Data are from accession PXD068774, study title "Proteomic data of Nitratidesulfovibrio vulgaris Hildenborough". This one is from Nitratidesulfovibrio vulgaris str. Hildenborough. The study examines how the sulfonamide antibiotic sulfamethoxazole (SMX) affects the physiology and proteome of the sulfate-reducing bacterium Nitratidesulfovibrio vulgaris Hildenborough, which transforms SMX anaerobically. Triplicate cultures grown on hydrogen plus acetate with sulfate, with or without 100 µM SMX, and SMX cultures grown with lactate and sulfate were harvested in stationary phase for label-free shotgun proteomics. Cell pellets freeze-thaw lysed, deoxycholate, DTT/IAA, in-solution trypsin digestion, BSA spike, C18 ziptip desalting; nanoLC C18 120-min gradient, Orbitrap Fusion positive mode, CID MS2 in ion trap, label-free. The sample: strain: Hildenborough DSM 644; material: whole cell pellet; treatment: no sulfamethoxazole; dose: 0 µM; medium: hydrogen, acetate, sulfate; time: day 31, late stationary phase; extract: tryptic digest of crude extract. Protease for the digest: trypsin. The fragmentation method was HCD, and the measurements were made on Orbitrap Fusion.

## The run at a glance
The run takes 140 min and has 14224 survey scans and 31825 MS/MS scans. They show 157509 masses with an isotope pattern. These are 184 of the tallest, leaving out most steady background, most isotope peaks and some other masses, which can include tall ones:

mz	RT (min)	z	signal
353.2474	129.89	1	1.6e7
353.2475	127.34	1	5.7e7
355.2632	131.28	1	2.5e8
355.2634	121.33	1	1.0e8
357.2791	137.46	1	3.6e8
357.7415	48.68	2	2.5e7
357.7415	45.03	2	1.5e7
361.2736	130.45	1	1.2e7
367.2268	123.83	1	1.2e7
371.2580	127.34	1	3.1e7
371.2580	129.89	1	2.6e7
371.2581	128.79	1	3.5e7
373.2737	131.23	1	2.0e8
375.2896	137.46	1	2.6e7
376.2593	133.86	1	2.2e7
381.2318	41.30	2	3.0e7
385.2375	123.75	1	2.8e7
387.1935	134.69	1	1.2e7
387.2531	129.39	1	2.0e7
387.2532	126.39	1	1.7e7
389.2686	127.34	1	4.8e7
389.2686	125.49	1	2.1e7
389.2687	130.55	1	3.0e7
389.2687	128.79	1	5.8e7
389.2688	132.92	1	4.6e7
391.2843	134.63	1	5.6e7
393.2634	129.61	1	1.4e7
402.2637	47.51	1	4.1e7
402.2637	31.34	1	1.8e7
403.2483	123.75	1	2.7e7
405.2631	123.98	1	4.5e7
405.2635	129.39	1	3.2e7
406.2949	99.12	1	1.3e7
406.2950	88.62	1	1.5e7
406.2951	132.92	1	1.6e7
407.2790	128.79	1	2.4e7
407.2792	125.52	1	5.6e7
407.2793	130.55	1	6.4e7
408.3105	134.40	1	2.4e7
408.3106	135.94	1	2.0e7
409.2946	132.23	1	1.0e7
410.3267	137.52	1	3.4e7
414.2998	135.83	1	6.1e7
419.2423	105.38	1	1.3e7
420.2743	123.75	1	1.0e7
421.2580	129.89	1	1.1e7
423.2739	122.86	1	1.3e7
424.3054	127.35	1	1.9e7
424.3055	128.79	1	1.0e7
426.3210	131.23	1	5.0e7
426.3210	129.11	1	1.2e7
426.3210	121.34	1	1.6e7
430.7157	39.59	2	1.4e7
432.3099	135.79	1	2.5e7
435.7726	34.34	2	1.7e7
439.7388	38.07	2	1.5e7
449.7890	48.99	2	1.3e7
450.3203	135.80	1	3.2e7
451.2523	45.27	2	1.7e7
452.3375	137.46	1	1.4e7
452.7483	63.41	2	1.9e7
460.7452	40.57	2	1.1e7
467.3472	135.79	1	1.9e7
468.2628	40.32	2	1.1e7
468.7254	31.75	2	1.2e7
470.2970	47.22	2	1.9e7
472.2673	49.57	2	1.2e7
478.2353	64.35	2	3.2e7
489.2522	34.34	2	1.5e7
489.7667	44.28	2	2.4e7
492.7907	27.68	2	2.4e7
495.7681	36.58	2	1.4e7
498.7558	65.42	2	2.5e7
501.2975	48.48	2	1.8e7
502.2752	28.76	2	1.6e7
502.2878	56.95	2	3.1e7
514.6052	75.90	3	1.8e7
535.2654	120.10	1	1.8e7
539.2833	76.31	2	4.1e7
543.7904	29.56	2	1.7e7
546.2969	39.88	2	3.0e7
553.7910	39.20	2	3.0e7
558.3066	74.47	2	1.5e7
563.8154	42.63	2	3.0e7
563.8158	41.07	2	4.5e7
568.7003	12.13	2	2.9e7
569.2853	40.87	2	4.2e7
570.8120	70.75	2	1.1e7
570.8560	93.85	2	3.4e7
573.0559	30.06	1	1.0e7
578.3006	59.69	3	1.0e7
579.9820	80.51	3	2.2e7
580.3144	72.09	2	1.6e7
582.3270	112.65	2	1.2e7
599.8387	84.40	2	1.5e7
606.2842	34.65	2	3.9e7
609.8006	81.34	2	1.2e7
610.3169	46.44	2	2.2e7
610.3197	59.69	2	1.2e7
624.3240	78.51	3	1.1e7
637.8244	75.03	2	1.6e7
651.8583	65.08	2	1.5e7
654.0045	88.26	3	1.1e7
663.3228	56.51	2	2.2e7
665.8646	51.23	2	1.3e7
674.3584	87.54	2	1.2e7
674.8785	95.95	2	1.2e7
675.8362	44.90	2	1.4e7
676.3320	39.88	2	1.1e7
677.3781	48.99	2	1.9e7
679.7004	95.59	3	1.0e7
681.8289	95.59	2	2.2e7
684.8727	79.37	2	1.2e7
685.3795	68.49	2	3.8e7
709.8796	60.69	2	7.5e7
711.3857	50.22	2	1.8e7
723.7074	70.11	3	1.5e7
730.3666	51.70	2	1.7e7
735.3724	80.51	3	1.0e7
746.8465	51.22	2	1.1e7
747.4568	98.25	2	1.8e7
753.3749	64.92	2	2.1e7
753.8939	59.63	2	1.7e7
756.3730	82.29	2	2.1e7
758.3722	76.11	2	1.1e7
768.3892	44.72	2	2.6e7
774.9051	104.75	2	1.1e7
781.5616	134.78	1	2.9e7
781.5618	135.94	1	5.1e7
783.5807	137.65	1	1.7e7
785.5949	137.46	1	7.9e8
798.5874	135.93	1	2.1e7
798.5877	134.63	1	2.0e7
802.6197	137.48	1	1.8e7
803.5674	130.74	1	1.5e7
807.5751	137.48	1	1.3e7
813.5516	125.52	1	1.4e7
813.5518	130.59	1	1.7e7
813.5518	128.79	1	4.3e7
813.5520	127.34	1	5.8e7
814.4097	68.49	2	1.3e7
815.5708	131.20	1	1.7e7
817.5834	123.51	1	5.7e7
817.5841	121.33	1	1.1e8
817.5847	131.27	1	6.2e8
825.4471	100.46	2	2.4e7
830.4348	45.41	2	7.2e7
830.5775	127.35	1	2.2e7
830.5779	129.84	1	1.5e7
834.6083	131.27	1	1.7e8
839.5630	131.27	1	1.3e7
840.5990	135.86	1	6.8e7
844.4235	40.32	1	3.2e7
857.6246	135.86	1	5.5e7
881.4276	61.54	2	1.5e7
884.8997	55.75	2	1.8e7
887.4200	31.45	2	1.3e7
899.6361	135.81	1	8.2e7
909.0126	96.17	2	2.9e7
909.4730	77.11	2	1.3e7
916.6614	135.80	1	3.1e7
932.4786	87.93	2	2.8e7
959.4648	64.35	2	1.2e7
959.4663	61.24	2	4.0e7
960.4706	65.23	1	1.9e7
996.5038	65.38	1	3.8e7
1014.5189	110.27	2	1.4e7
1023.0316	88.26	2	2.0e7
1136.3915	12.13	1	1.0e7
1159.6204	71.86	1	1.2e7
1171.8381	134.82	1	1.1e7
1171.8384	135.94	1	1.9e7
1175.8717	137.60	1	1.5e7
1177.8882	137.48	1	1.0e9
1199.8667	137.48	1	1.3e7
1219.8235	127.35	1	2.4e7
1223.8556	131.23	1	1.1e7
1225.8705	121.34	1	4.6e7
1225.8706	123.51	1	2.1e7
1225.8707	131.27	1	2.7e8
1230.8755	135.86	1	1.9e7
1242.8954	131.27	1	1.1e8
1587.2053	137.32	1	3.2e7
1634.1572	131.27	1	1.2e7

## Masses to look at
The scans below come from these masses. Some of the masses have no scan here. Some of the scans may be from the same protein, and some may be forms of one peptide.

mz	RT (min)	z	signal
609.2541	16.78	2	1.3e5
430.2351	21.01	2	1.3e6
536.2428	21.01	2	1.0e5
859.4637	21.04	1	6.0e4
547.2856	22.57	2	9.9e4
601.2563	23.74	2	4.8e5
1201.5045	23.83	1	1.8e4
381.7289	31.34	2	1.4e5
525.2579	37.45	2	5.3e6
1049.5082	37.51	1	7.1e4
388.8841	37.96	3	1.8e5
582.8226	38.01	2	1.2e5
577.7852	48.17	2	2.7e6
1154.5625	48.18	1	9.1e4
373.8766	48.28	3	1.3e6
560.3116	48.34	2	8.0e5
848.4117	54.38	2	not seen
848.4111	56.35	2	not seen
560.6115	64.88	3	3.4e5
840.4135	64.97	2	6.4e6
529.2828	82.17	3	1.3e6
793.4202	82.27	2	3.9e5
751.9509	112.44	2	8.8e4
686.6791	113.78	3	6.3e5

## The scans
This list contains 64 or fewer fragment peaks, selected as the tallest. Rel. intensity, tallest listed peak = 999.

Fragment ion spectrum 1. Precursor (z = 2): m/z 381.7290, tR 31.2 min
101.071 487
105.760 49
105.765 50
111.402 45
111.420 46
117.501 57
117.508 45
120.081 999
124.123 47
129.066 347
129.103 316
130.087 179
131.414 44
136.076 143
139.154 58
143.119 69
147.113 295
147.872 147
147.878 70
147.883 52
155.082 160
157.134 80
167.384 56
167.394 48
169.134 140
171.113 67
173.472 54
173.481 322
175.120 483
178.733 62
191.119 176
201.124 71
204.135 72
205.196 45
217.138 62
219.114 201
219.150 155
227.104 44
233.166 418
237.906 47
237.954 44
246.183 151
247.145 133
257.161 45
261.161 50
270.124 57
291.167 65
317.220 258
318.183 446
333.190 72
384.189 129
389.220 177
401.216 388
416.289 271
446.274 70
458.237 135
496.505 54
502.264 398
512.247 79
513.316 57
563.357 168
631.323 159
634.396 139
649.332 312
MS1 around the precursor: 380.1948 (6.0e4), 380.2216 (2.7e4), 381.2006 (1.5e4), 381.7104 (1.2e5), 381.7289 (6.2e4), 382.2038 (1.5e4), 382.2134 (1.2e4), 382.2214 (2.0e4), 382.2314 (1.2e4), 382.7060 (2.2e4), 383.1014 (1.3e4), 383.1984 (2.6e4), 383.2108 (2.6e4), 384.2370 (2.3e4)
Rank 1: GAAFVAVK - very high
Source protein: DNA-directed RNA polymerase subunit alpha (rpoA, Q72CF4)
Peak identities: 101.07 is a2 | 120.08 is imm F | 129.07 is b2 | 129.10 is y1-H2O | 130.09 is y1-NH3 | 147.11 is y1 | 246.18 is y2 | 317.22 is y3 | 318.18 is int(AFV) | 389.22 is int(AAFV) | 416.29 is y4 | 563.36 is y5 | 634.40 is y6

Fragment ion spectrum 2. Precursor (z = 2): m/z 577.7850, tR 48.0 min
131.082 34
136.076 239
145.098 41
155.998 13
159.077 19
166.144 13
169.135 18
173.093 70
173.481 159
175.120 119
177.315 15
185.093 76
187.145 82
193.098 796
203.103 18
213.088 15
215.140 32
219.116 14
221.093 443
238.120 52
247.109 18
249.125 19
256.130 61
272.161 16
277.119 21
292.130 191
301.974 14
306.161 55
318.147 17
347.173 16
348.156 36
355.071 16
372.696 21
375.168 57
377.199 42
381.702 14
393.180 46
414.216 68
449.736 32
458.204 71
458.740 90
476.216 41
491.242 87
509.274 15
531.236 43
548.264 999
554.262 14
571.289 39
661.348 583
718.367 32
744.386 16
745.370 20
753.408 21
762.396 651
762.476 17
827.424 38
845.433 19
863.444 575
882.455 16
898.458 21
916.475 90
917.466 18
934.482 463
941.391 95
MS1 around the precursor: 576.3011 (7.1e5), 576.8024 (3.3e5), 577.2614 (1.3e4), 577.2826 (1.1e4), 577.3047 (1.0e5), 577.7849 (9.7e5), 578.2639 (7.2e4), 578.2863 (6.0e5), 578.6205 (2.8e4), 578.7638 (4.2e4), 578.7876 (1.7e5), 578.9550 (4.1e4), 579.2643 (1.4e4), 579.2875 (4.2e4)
Rank 1: GYATTIGNAMR - very high
Source protein: DNA-directed RNA polymerase subunit alpha (rpoA, Q72CF4)
Peak identities: 136.08 is imm Y | 145.10 is int(AT-CO) | 173.09 is int(AT) | 175.12 is y1 | 185.09 is int(TT-H2O) | 187.15 is int(TI-CO) | 193.10 is a2 | 203.10 is int(TT) | 215.14 is int(TI) | 221.09 is b2 | 272.16 is int(TIG) | 292.13 is b3 | 306.16 is y2 | 372.70 is y7-H2O 2+ | 375.17 is b4-H2O | 377.20 is y3 | 381.70 is y7 2+ | 393.18 is b4 | 458.74 is y9-H2O 2+ | 476.22 is b5-H2O | 491.24 is y4 | 531.24 is y5-NH3 | 548.26 is y5 | 661.35 is y6 | 744.39 is y7-H2O | 745.37 is y7-NH3 | 762.40 is y7 | 845.43 is y8-H2O | 863.44 is y8 | 916.48 is y9-H2O | 934.48 is y9

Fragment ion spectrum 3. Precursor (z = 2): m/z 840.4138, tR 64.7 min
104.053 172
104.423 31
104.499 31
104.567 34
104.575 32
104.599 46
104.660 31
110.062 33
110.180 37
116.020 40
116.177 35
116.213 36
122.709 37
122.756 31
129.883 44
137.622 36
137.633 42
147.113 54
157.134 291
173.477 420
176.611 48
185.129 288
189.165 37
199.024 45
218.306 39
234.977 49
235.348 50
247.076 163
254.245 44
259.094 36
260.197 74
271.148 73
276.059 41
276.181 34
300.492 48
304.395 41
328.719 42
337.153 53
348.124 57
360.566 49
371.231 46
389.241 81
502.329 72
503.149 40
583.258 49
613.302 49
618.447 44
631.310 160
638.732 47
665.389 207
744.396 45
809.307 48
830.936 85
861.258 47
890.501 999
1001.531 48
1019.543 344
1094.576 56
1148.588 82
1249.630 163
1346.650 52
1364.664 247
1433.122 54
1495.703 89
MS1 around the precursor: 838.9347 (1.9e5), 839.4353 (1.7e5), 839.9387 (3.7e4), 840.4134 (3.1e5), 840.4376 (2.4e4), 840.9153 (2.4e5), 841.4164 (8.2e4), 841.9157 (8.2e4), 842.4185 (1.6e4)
Rank 1: LAMDTEEPQYLELK - very high
Source protein: DNA-directed RNA polymerase subunit alpha (rpoA, Q72CF4)
Peak identities: 104.05 is imm M | 147.11 is y1 | 157.13 is a2 | 185.13 is b2 | 247.08 is int(MD) | 259.09 is int(EE) | 260.20 is y2 | 348.12 is int(MDT) | 371.23 is y3-H2O | 389.24 is y3 | 502.33 is y4 | 631.31 is int(PQYLE) | 665.39 is y5 | 744.40 is int(PQYLEL) | 890.50 is y7 | 1001.53 is y8-H2O | 1019.54 is y8 | 1148.59 is y9 | 1249.63 is y10 | 1346.65 is y11-H2O | 1364.66 is y11 | 1495.70 is y12

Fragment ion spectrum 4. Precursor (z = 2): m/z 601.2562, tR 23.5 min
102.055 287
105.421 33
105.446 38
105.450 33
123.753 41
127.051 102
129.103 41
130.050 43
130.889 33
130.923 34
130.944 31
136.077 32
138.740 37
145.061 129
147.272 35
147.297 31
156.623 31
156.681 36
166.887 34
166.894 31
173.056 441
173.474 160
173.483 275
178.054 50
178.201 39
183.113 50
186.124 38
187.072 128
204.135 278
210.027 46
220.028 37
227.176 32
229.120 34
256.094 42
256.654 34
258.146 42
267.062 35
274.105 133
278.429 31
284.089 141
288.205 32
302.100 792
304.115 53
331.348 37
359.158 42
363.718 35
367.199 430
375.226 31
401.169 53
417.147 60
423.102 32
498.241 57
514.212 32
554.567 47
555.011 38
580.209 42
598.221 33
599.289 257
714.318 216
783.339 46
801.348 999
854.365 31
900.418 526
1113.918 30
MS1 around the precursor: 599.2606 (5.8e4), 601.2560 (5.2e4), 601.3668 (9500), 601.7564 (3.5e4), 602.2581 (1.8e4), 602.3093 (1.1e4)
Rank 1: DGEVSDTMYGK - very high
Source protein: DNA-directed RNA polymerase subunit alpha (rpoA, Q72CF4)
Peak identities: 102.06 is imm E | 129.10 is y1-H2O | 136.08 is imm Y | 145.06 is a2 | 173.06 is b2 | 186.12 is y2-H2O | 187.07 is int(GE) | 204.14 is y2 | 229.12 is int(EV) | 274.11 is a3 | 284.09 is b3-H2O | 302.10 is b3 | 304.12 is int(SDT) | 367.20 is y3 | 401.17 is b4 | 498.24 is y4 | 599.29 is y5 | 714.32 is y6 | 783.34 is y7-H2O | 801.35 is y7 | 900.42 is y8

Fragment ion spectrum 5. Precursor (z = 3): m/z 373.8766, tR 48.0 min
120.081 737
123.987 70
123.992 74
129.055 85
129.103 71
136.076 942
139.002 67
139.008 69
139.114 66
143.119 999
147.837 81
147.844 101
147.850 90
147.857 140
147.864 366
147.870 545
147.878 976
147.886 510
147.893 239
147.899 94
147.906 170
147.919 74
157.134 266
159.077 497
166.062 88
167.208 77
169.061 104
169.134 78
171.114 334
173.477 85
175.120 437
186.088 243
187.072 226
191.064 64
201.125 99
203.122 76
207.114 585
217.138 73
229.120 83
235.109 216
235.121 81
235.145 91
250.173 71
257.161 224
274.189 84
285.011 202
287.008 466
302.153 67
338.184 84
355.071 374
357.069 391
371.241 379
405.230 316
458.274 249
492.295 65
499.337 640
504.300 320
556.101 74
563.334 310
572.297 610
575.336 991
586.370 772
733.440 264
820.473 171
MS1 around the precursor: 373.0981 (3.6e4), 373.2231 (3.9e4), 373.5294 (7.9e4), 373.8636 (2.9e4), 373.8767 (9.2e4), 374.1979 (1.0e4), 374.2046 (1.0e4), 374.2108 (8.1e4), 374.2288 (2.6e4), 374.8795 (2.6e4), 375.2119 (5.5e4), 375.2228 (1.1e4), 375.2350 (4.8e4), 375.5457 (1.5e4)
Rank 1: LDASFSPVRK - very high
Source protein: DNA-directed RNA polymerase subunit alpha (rpoA, Q72CF4)
Peak identities: 120.08 is imm F | 129.10 is y1-H2O | 201.13 is a2 | 229.12 is b2 | 250.17 is y4 2+ | 499.34 is y4 | 586.37 is y5 | 733.44 is y6 | 820.47 is y7

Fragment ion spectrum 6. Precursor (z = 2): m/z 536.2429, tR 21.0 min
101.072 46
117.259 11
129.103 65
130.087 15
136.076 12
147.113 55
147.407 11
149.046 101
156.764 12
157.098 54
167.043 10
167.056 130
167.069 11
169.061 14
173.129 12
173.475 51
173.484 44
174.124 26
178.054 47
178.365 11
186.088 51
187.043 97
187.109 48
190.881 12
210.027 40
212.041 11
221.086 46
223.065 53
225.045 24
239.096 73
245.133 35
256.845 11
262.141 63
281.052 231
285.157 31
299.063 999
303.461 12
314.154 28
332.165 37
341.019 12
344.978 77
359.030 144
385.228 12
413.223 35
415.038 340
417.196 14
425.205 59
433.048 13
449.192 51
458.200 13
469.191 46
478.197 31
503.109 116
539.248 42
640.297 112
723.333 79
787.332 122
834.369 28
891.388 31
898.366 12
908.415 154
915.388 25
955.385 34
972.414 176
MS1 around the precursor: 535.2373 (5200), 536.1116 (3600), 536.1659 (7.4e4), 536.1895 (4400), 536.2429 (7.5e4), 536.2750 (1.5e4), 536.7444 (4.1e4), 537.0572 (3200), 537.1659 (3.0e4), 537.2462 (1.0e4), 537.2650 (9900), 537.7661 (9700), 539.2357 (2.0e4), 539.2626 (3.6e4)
Rank 1: VGQM[Oxidation]TNYDK - very high
Source protein: DNA-directed RNA polymerase subunit alpha (rpoA, Q72CF4)
Peak identities: 101.07 is imm Q | 129.10 is a2 | 130.09 is y1-NH3 | 136.08 is imm Y | 147.11 is y1 | 157.10 is b2 | 262.14 is y2 | 285.16 is b3 | 425.21 is y3 | 449.19 is y7-H2O 2+ | 458.20 is y7 2+ | 478.20 is y8-NH3 2+ | 539.25 is y4 | 640.30 is y5 | 723.33 is y6-CH4SO | 787.33 is y6 | 898.37 is y7-NH3 | 908.42 is y8-CH4SO | 915.39 is y7 | 955.39 is y8-NH3 | 972.41 is y8

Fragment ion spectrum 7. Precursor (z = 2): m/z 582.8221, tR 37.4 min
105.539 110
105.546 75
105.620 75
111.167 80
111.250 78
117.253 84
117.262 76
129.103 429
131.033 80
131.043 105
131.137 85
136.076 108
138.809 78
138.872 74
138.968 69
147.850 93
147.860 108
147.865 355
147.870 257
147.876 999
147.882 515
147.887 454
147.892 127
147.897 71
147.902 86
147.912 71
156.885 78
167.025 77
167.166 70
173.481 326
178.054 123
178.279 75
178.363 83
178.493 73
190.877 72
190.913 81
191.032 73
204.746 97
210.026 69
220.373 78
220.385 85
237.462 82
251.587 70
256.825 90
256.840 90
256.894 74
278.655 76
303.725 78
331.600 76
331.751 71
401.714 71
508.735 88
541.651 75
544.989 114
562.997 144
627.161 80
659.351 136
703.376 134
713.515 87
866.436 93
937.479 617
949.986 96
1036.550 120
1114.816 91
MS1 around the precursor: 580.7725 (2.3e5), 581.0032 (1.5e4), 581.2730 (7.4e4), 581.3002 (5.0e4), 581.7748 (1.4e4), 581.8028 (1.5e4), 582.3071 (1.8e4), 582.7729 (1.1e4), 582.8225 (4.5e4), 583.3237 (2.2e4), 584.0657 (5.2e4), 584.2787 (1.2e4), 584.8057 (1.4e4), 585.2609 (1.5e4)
Rank 1: KVAYTVEQAR - high
Source protein: DNA-directed RNA polymerase subunit alpha (rpoA, Q72CF4)
Peak identities: 136.08 is imm Y | 703.38 is y6 | 866.44 is y7 | 937.48 is y8 | 1036.55 is y9

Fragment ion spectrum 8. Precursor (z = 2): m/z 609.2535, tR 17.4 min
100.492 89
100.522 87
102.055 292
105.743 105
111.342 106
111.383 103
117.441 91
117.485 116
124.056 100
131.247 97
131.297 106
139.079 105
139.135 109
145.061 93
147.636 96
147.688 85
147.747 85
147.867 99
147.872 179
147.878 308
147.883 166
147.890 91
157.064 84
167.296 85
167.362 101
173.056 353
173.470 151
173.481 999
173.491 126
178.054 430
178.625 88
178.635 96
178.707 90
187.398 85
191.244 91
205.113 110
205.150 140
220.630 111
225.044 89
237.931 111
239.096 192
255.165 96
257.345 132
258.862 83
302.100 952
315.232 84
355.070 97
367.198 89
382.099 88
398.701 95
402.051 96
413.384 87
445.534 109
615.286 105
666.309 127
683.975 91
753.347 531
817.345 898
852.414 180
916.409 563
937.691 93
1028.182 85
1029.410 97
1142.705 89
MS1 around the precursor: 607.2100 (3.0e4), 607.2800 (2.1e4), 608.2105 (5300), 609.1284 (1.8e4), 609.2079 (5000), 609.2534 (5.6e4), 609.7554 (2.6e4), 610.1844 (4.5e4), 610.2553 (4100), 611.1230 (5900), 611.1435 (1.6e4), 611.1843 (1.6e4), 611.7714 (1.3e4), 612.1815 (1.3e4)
Relative to scan 4, this peptide measures about 15.99 Da heavier. The peaks in common include scan 4's b2, b3 and y3. Moved by the same mass: scan 4's y5 to 615.29, y7 to 817.35, y8 to 916.41.
Rank 1: DGEVSDTM[Oxidation]YGK - very high
Source protein: DNA-directed RNA polymerase subunit alpha (rpoA, Q72CF4)
Peak identities: 102.06 is imm E | 145.06 is a2 | 173.06 is b2 | 302.10 is b3 | 367.20 is y3 | 615.29 is y5 | 666.31 is y6-CH4SO | 753.35 is y7-CH4SO | 817.35 is y7 | 852.41 is y8-CH4SO | 916.41 is y8

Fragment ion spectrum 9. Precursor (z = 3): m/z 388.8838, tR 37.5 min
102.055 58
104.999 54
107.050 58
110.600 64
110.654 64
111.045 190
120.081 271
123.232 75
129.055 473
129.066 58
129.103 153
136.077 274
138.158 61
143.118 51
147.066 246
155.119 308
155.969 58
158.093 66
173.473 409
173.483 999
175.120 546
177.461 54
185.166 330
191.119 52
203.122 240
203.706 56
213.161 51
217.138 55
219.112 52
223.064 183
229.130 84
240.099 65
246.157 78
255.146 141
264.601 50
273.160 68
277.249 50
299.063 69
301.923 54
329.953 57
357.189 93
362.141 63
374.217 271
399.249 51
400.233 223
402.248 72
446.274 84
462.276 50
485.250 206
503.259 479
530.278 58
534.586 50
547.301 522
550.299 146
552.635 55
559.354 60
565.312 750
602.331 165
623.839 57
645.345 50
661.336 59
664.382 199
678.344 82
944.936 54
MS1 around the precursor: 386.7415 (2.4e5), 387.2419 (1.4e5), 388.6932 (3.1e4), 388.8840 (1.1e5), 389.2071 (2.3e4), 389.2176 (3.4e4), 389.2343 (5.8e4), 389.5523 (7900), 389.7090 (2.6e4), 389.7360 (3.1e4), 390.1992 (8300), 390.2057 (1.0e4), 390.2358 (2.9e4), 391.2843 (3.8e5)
Rank 1: KVAYTVEQAR - very high
Source protein: DNA-directed RNA polymerase subunit alpha (rpoA, Q72CF4)
Peak identities: 102.06 is imm E | 136.08 is imm Y | 158.09 is y1-NH3 | 175.12 is y1 | 229.13 is y2-NH3 | 246.16 is y2 | 273.16 is b5-H2O 2+ | 357.19 is y3-NH3 | 374.22 is y3 | 462.28 is b4 | 485.25 is y4-H2O | 503.26 is y4 | 602.33 is y5

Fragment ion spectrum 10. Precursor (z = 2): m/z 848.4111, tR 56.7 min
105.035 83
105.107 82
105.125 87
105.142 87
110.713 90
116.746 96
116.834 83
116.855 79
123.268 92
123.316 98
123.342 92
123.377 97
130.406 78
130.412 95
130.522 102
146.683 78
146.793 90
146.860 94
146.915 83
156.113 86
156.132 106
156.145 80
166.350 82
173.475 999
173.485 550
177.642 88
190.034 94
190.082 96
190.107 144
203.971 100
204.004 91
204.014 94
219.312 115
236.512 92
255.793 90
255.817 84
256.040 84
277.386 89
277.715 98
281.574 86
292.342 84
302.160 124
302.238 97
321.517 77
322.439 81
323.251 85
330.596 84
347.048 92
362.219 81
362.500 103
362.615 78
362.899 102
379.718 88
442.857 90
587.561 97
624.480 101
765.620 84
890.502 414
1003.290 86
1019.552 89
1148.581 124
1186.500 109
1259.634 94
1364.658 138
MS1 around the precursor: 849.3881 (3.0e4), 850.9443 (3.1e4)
Relative to scan 3, this peptide measures about 15.99 Da heavier. The peaks in common include scan 3's y7, y8, y9 and y11.
Rank 1: LAM[Oxidation]DTEEPQYLELK - high
Source protein: DNA-directed RNA polymerase subunit alpha (rpoA, Q72CF4)
Peak identities: 890.50 is y7 | 1019.55 is y8 | 1148.58 is y9 | 1364.66 is y11

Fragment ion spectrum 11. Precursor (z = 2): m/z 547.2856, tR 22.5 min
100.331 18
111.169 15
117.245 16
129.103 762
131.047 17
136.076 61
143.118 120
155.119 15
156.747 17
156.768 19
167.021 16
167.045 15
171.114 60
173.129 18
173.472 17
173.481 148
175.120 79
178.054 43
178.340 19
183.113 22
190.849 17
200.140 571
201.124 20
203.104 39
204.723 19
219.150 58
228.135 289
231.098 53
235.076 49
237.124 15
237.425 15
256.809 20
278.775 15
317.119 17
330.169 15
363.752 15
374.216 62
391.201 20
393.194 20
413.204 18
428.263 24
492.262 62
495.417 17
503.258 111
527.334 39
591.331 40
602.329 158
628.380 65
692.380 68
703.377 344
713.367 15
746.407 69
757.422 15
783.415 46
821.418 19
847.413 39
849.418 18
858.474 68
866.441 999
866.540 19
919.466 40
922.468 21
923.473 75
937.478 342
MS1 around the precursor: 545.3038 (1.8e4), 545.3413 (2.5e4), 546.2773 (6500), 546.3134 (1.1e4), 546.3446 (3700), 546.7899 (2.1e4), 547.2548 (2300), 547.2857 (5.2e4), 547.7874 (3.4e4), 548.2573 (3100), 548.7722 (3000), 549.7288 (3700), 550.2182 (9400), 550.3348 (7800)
Compared with scan 9, this peptide measures about 71.07 Da lighter. Recurring here: scan 9's y1, y3, y4 and y5. Moved by the same mass: that scan's b4 to 391.20 (b3 here).
Rank 1: [Carbamidomethyl]-VAYTVEQAR - moderate
Source protein: DNA-directed RNA polymerase subunit alpha (rpoA, Q72CF4), if the peptide is right
Peak identities: 129.10 is a1 | 136.08 is imm Y | 173.13 is int(TV-CO) | 175.12 is y1 | 183.11 is int(TV-H2O) | 200.14 is a2 | 201.12 is int(TV) | 228.14 is b2 | 330.17 is int(TVE) | 374.22 is y3 | 391.20 is b3 | 503.26 is y4 | 602.33 is y5 | 703.38 is y6 | 849.42 is y7-NH3 | 866.44 is y7 | 937.48 is y8

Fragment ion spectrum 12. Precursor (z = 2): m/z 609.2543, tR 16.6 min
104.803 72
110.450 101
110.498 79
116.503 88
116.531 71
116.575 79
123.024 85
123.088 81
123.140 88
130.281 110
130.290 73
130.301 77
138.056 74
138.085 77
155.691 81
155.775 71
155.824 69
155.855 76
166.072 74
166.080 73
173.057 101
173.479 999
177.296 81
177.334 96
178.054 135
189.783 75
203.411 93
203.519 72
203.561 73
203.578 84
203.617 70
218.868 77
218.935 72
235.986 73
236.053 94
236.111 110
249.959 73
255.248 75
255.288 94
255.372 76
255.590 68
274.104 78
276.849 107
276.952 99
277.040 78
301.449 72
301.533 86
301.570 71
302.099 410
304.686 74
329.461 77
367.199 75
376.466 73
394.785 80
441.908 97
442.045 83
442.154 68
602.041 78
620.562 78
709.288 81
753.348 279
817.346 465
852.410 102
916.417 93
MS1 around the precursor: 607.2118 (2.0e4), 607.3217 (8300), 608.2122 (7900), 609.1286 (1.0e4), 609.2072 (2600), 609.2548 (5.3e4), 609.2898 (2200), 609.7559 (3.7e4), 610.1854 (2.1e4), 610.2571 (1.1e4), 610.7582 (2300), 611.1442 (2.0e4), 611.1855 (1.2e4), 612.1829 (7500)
The same precursor as scan 8. Shared peaks include scan 8's b2, b3, y3, y7 and y8.
Rank 1: DGEVSDTM[Oxidation]YGK - high
Source protein: DNA-directed RNA polymerase subunit alpha (rpoA, Q72CF4)
Peak identities: 173.06 is b2 | 274.10 is a3 | 302.10 is b3 | 367.20 is y3 | 753.35 is y7-CH4SO | 817.35 is y7 | 852.41 is y8-CH4SO | 916.42 is y8

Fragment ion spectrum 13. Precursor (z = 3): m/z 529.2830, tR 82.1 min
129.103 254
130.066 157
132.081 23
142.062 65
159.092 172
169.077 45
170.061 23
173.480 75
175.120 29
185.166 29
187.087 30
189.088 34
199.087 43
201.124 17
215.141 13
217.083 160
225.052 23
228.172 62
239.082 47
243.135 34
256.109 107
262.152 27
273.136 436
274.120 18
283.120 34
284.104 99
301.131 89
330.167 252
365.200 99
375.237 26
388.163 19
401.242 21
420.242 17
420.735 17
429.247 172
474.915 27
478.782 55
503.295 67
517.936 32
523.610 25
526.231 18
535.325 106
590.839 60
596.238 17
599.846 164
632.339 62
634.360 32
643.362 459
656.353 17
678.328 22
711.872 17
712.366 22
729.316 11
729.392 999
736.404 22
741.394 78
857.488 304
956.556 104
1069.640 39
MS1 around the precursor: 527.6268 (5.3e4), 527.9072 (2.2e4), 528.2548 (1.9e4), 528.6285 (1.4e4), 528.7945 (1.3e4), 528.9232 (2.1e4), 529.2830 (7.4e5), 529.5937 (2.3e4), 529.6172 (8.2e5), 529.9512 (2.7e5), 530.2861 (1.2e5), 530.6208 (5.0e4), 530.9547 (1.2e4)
Rank 1: NWSELVKPEQISR - very high
Source protein: DNA-directed RNA polymerase subunit alpha (rpoA, Q72CF4)
Peak identities: 159.09 is imm W | 175.12 is y1 | 189.09 is int(SE-CO) | 201.12 is int(IS) | 215.14 is int(EL-CO) | 217.08 is int(SE) | 228.17 is int(VK) | 243.14 is int(EL) | 256.11 is int(WS-H2O) | 262.15 is y2 | 273.14 is a2 | 274.12 is int(WS) | 283.12 is b2-H2O | 284.10 is b2-NH3 | 301.13 is b2 | 330.17 is int(SEL) | 365.20 is y6 2+ | 375.24 is y3 | 388.16 is b3 | 420.24 is y7-H2O 2+ | 420.74 is y7-NH3 2+ | 429.25 is y7 2+ | 478.78 is y8 2+ | 503.30 is y4 | 523.61 is precursor-NH3 3+ | 535.33 is y9 2+ | 590.84 is y10-H2O 2+ | 599.85 is y10 2+ | 632.34 is y5 | 634.36 is y11-H2O 2+ | 643.36 is y11 2+ | 712.37 is y6-NH3 | 729.39 is y6 | 736.40 is y12 2+ | 857.49 is y7 | 956.56 is y8 | 1069.64 is y9

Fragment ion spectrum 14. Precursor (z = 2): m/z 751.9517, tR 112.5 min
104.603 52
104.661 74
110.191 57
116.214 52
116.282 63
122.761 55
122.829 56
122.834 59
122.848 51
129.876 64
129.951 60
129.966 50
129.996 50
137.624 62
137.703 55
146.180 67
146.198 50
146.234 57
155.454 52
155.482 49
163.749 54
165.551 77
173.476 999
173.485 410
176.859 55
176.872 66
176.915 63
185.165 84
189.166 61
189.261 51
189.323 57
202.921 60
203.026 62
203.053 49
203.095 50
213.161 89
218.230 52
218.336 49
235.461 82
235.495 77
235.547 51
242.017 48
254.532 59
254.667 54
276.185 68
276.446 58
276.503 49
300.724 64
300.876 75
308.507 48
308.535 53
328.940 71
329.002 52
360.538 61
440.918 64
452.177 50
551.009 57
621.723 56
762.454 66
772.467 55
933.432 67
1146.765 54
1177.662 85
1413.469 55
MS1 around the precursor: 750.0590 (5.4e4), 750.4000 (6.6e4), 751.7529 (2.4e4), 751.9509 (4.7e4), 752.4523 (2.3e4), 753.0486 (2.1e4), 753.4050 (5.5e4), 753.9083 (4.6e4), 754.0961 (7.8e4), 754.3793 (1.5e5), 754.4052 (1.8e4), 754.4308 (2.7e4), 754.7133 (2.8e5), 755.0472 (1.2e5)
Rank 1: VLLSSLQGAAFVAVK - low
Source protein: DNA-directed RNA polymerase subunit alpha (rpoA, Q72CF4), if the peptide is right
Peak identities: 185.17 is a2 | 213.16 is b2 | 762.45 is y8 | 1177.66 is y12

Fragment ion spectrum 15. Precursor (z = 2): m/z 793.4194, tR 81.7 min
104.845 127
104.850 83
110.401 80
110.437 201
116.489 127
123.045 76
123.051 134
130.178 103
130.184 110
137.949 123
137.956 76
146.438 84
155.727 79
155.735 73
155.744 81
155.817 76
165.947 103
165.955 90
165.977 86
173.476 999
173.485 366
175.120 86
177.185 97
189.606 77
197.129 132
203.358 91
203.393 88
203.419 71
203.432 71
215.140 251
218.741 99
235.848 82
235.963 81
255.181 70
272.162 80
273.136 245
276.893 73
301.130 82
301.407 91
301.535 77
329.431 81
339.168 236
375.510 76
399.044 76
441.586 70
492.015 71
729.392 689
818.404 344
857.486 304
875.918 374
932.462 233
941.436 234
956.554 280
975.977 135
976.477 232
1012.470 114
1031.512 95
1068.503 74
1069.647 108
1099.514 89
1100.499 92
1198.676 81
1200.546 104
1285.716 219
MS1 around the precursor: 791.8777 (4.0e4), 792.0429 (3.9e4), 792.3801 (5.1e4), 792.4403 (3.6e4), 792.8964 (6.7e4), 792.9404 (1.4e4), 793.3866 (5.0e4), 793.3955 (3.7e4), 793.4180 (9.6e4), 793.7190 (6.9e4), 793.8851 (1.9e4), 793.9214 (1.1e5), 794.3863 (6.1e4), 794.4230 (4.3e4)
The same neutral mass as scan 13, at another charge and at about the same time. Recurring here: scan 13's b2, y1, y6, y7, y8 and y9.
Rank 1: NWSELVKPEQISR - very high
Source protein: DNA-directed RNA polymerase subunit alpha (rpoA, Q72CF4)
Peak identities: 175.12 is y1 | 273.14 is a2 | 301.13 is b2 | 729.39 is y6 | 857.49 is y7 | 956.55 is y8 | 1069.65 is y9 | 1198.68 is y10 | 1285.72 is y11

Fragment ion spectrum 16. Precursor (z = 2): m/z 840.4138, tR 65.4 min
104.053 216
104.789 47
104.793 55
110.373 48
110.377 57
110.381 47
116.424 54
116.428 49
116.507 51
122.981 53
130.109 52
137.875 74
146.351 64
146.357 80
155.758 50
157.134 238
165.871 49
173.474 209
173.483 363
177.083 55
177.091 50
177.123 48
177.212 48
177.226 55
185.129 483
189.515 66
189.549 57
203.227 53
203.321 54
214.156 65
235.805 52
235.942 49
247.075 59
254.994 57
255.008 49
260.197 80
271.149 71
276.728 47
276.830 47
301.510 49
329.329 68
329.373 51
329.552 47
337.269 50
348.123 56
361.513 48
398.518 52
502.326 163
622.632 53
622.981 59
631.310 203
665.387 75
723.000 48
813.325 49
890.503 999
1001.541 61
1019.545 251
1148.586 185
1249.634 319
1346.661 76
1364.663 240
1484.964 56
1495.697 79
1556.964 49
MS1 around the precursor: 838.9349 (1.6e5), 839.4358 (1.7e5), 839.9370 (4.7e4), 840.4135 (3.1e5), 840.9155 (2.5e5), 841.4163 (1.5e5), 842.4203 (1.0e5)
Same precursor as scan 3. Shared peaks include that scan's y4, y5, y7, y8, y9, y10, y11 and y12.
Rank 1: LAMDTEEPQYLELK - very high
Source protein: DNA-directed RNA polymerase subunit alpha (rpoA, Q72CF4)
Peak identities: 104.05 is imm M | 157.13 is a2 | 185.13 is b2 | 247.08 is int(MD) | 260.20 is y2 | 348.12 is int(MDT) | 502.33 is y4 | 631.31 is int(PQYLE) | 665.39 is y5 | 890.50 is y7 | 1001.54 is y8-H2O | 1019.55 is y8 | 1148.59 is y9 | 1249.63 is y10 | 1346.66 is y11-H2O | 1364.66 is y11 | 1495.70 is y12

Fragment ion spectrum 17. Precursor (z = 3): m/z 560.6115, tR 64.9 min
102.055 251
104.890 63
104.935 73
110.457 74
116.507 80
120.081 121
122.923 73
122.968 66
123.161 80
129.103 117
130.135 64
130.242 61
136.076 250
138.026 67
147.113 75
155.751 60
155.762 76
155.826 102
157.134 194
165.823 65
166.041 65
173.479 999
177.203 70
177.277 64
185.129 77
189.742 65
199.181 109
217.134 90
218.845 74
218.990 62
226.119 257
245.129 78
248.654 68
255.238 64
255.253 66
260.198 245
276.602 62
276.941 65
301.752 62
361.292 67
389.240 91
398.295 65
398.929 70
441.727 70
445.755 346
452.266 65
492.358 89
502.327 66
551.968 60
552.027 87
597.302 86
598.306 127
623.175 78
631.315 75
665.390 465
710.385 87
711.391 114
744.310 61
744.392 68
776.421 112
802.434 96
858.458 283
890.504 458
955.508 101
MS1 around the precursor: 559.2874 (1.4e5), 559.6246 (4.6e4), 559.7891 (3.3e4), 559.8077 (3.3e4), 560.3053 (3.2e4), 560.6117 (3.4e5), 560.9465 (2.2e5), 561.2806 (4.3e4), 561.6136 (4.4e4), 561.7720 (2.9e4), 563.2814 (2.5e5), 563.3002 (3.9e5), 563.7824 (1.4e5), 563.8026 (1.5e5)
The same neutral mass as scan 3, in a different charge state and at about the same time. Shared peaks include that scan's b2, y1, y2, y3, y4, y5 and y7.
Rank 1: LAMDTEEPQYLELK - very high
Source protein: DNA-directed RNA polymerase subunit alpha (rpoA, Q72CF4)
Peak identities: 102.06 is imm E | 129.10 is y1-H2O | 136.08 is imm Y | 147.11 is y1 | 157.13 is a2 | 185.13 is b2 | 260.20 is y2 | 389.24 is y3 | 445.76 is y7 2+ | 502.33 is y4 | 631.32 is int(PQYLE) | 665.39 is y5 | 744.39 is int(PQYLEL) | 776.42 is y6-NH3 | 890.50 is y7

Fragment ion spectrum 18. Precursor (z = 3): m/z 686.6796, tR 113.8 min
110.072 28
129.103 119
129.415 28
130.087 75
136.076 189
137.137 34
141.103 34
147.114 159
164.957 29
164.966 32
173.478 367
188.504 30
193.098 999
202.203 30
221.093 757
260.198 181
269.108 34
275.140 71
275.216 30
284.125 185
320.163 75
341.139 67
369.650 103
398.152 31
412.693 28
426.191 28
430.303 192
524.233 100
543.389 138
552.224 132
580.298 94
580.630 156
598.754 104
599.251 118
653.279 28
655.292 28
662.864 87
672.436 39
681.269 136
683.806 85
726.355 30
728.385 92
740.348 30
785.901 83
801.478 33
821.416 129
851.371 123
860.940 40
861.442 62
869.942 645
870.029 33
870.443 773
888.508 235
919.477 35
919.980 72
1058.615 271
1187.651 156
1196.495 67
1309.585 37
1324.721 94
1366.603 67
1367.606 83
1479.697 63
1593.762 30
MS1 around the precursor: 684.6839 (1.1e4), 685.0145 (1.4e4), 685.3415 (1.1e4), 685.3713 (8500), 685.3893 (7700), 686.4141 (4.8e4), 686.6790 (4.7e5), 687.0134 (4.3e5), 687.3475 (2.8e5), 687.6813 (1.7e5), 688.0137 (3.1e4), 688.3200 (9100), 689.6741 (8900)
Rank 1: GYVPADMHEGLSEEIGLIK - very high
Source protein: DNA-directed RNA polymerase subunit alpha (rpoA, Q72CF4)
Peak identities: 110.07 is imm H | 129.10 is y1-H2O | 130.09 is y1-NH3 | 136.08 is imm Y | 147.11 is y1 | 193.10 is a2 | 221.09 is b2 | 260.20 is y2 | 269.11 is int(MH) | 284.13 is int(PAD) | 320.16 is b3 | 398.15 is int(MHE) | 430.30 is y4 | 543.39 is y5 | 552.22 is int(PADMH) | 580.30 is y16 3+ | 580.63 is y16 3+ M+1 | 662.86 is y12 2+ | 672.44 is y6 | 681.27 is int(PADMHE) | 728.39 is y13 2+ | 785.90 is y14 2+ | 801.48 is y7 | 821.42 is y15 2+ | 860.94 is y16-H2O 2+ | 861.44 is y16-H2O 2+ M+1 | 869.94 is y16 2+ | 870.44 is y16 2+ M+1 | 888.51 is y8 | 919.48 is y17 2+ | 919.98 is y17 2+ M+1 | 1058.62 is y10 | 1187.65 is y11 | 1324.72 is y12

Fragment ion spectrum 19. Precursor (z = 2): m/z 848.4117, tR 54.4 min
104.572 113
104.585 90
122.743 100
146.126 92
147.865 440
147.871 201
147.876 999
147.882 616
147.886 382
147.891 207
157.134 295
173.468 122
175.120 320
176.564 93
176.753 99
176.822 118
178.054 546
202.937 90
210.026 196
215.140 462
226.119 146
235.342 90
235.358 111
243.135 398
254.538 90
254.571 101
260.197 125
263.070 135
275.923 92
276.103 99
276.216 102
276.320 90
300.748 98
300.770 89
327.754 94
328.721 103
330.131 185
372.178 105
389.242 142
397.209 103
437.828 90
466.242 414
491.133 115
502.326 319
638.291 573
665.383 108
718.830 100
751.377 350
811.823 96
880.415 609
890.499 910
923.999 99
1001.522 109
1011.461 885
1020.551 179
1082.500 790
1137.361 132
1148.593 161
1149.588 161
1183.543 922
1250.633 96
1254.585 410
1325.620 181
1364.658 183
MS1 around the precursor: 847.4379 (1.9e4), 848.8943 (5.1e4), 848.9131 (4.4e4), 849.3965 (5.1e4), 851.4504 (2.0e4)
Same precursor as scan 10, but 2 min earlier. Recurring here: scan 10's y7, y9 and y11.
Rank 1: LAM[Oxidation]DTEEPQYLELK - high
Source protein: DNA-directed RNA polymerase subunit alpha (rpoA, Q72CF4)
Peak identities: 157.13 is a2 | 260.20 is y2 | 389.24 is y3 | 502.33 is y4 | 665.38 is y5 | 890.50 is y7 | 1001.52 is y8-H2O | 1148.59 is y9 | 1149.59 is y9 M+1 | 1364.66 is y11
Likely also present: LEEAATAMELGDYQR/2 at m/z 848.89, with 175.12 is y1 | 243.14 is b2 | 372.18 is b3 | 466.24 is y3 | 638.29 is y5 | 751.38 is y6 | 880.42 is y7 | 1011.46 is y8 | 1082.50 is y9 | 1183.54 is y10 | 1254.59 is y11 | 1325.62 is y12

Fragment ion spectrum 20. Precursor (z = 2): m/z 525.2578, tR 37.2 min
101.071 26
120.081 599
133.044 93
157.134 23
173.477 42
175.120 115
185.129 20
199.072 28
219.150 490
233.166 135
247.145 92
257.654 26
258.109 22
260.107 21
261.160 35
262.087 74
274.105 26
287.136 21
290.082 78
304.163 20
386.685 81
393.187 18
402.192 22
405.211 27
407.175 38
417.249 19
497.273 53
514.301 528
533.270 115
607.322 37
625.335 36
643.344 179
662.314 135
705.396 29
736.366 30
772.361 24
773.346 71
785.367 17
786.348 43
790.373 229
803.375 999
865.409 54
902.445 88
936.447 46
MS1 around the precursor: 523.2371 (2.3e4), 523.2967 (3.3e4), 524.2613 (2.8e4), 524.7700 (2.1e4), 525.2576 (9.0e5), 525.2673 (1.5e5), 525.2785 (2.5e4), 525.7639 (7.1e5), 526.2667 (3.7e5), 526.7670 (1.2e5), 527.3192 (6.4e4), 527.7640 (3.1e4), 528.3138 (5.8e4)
Rank 1: FVC[Carbamidomethyl]EPLER - very high
Source protein: DNA-directed RNA polymerase subunit alpha (rpoA, Q72CF4)
Peak identities: 120.08 is imm F | 133.04 is imm C(cam) | 175.12 is y1 | 219.15 is a2 | 247.15 is b2 | 257.65 is y4 2+ | 260.11 is int(VC[Carbamidomethyl]) | 262.09 is int(C[Carbamidomethyl]E-CO) | 287.14 is y2-NH3 | 290.08 is int(C[Carbamidomethyl]E) | 304.16 is y2 | 393.19 is y6-H2O 2+ | 402.19 is y6 2+ | 407.18 is b3 | 417.25 is y3 | 497.27 is y4-NH3 | 514.30 is y4 | 625.34 is y5-H2O | 643.34 is y5 | 785.37 is y6-H2O | 786.35 is y6-NH3 | 803.38 is y6 | 902.45 is y7

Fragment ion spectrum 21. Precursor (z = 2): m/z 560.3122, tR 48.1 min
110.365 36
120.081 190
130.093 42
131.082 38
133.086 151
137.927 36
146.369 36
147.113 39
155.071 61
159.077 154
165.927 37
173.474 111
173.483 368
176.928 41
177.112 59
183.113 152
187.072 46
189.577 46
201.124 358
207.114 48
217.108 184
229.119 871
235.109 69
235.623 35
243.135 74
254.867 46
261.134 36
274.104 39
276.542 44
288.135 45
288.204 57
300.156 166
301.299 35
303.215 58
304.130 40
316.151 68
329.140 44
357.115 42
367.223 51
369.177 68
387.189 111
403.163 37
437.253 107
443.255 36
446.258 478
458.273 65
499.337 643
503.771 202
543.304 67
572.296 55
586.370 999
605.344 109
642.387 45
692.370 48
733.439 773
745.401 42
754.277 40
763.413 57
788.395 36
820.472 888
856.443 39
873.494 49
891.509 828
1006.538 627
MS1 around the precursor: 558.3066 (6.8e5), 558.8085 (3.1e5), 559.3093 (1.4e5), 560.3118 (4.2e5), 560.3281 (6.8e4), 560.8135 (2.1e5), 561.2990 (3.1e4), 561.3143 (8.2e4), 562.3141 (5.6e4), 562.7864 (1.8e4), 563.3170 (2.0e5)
The same neutral mass as scan 5, in a different charge state and at about the same time. The peaks in common include scan 5's b2, y4, y5, y6 and y7.
Rank 1: LDASFSPVRK - very high
Source protein: DNA-directed RNA polymerase subunit alpha (rpoA, Q72CF4)
Peak identities: 120.08 is imm F | 131.08 is int(AS-CO) | 147.11 is y1 | 159.08 is int(AS) | 187.07 is int(DA) | 201.12 is a2 | 207.11 is int(SF-CO) | 229.12 is b2 | 235.11 is int(SF) | 274.10 is int(DAS) | 300.16 is b3 | 303.22 is y2 | 367.22 is y6 2+ | 369.18 is b4-H2O | 387.19 is b4 | 437.25 is y8-H2O 2+ | 446.26 is y8 2+ | 499.34 is y4 | 503.77 is y9 2+ | 586.37 is y5 | 733.44 is y6 | 820.47 is y7 | 873.49 is y8-H2O | 891.51 is y8 | 1006.54 is y9

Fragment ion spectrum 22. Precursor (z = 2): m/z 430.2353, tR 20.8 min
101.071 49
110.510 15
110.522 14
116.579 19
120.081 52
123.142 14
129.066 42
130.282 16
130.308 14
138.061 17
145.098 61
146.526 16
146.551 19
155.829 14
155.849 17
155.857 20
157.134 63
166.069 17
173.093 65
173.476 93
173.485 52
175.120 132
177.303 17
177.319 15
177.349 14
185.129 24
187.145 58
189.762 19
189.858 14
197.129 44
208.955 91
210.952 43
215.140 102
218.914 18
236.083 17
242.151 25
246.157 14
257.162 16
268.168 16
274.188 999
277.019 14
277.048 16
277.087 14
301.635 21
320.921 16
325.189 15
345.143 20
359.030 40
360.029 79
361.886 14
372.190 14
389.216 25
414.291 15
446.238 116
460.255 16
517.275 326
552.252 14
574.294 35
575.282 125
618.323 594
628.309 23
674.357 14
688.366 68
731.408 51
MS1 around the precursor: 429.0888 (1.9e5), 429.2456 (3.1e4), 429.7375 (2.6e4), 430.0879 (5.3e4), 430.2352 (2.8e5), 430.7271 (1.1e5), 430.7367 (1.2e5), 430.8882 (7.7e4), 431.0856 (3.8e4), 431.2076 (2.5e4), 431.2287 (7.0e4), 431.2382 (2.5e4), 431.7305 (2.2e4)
Rank 1: GAITAGDVR - very high
Source protein: DNA-directed RNA polymerase subunit alpha (rpoA, Q72CF4)
Peak identities: 101.07 is a2 | 129.07 is b2 | 145.10 is int(TA-CO) | 157.13 is int(AI-CO) | 173.09 is int(TA) | 175.12 is y1 | 185.13 is int(AI) | 187.15 is int(IT-CO) | 197.13 is int(IT-H2O) | 215.14 is int(IT) | 242.15 is b3 | 257.16 is y2-NH3 | 274.19 is y2 | 325.19 is b4-H2O | 345.14 is int(TAGD) | 372.19 is y3-NH3 | 389.22 is y3 | 446.24 is y4 | 517.28 is y5 | 618.32 is y6 | 731.41 is y7

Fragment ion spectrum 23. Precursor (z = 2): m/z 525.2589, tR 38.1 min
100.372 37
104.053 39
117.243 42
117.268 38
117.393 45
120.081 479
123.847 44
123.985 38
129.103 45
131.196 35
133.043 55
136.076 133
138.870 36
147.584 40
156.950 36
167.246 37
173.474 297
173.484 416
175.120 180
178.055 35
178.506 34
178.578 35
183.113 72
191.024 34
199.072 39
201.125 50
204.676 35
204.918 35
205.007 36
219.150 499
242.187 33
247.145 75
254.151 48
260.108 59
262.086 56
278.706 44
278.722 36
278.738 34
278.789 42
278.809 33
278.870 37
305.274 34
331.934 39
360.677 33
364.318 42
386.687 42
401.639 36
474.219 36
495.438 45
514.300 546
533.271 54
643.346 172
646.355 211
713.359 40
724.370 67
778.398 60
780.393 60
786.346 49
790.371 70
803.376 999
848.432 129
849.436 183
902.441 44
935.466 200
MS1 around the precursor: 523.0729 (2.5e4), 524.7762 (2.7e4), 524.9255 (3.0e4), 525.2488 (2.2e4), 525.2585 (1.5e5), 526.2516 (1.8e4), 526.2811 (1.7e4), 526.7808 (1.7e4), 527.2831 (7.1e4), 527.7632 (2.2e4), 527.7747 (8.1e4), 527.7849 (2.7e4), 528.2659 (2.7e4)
The same precursor as scan 20. Recurring here: that scan's b2, y1, y4, y5, y6 and y7.
Rank 1: FVC[Carbamidomethyl]EPLER - very high
Source protein: DNA-directed RNA polymerase subunit alpha (rpoA, Q72CF4)
Peak identities: 120.08 is imm F | 133.04 is imm C(cam) | 175.12 is y1 | 219.15 is a2 | 247.15 is b2 | 260.11 is int(VC[Carbamidomethyl]) | 514.30 is y4 | 643.35 is y5 | 786.35 is y6-NH3 | 803.38 is y6 | 902.44 is y7

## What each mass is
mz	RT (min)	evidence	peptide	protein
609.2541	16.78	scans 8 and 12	DGEVSDTM[Oxidation]YGK	rpoA
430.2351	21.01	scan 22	GAITAGDVR	rpoA
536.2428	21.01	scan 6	VGQM[Oxidation]TNYDK	rpoA
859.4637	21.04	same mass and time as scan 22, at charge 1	GAITAGDVR	rpoA
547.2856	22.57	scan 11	[Carbamidomethyl]-VAYTVEQAR (uncertain)	rpoA, if the peptide is right
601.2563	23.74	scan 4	DGEVSDTMYGK	rpoA
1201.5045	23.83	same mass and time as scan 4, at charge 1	DGEVSDTMYGK	rpoA
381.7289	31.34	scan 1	GAAFVAVK	rpoA
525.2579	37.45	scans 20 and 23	FVC[Carbamidomethyl]EPLER	rpoA
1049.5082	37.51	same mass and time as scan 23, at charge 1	FVC[Carbamidomethyl]EPLER	rpoA
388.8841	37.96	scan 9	KVAYTVEQAR	rpoA
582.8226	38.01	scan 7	KVAYTVEQAR	rpoA
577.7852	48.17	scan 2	GYATTIGNAMR	rpoA
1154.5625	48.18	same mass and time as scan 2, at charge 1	GYATTIGNAMR	rpoA
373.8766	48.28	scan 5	LDASFSPVRK	rpoA
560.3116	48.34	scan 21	LDASFSPVRK	rpoA
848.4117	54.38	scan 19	LAM[Oxidation]DTEEPQYLELK	rpoA
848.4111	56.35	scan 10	LAM[Oxidation]DTEEPQYLELK	rpoA
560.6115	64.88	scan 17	LAMDTEEPQYLELK	rpoA
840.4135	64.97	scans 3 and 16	LAMDTEEPQYLELK	rpoA
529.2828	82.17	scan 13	NWSELVKPEQISR	rpoA
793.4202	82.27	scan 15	NWSELVKPEQISR	rpoA
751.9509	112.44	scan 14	VLLSSLQGAAFVAVK (uncertain)	rpoA, if the peptide is right
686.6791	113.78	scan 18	GYVPADMHEGLSEEIGLIK	rpoA

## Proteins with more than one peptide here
- Scans 1, 2, 3, 4, 5, 6, 7, 8, 9, 10, 12, 13, 15, 16, 17, 18, 19, 20, 21, 22 and 23: 11 peptides of DNA-directed RNA polymerase subunit alpha (rpoA, Q72CF4). These scans cover residues 14-56, 65-72, 102-115, 120-128 and 162-208 of its 347 residues. Scans 11 and 14 may belong here too.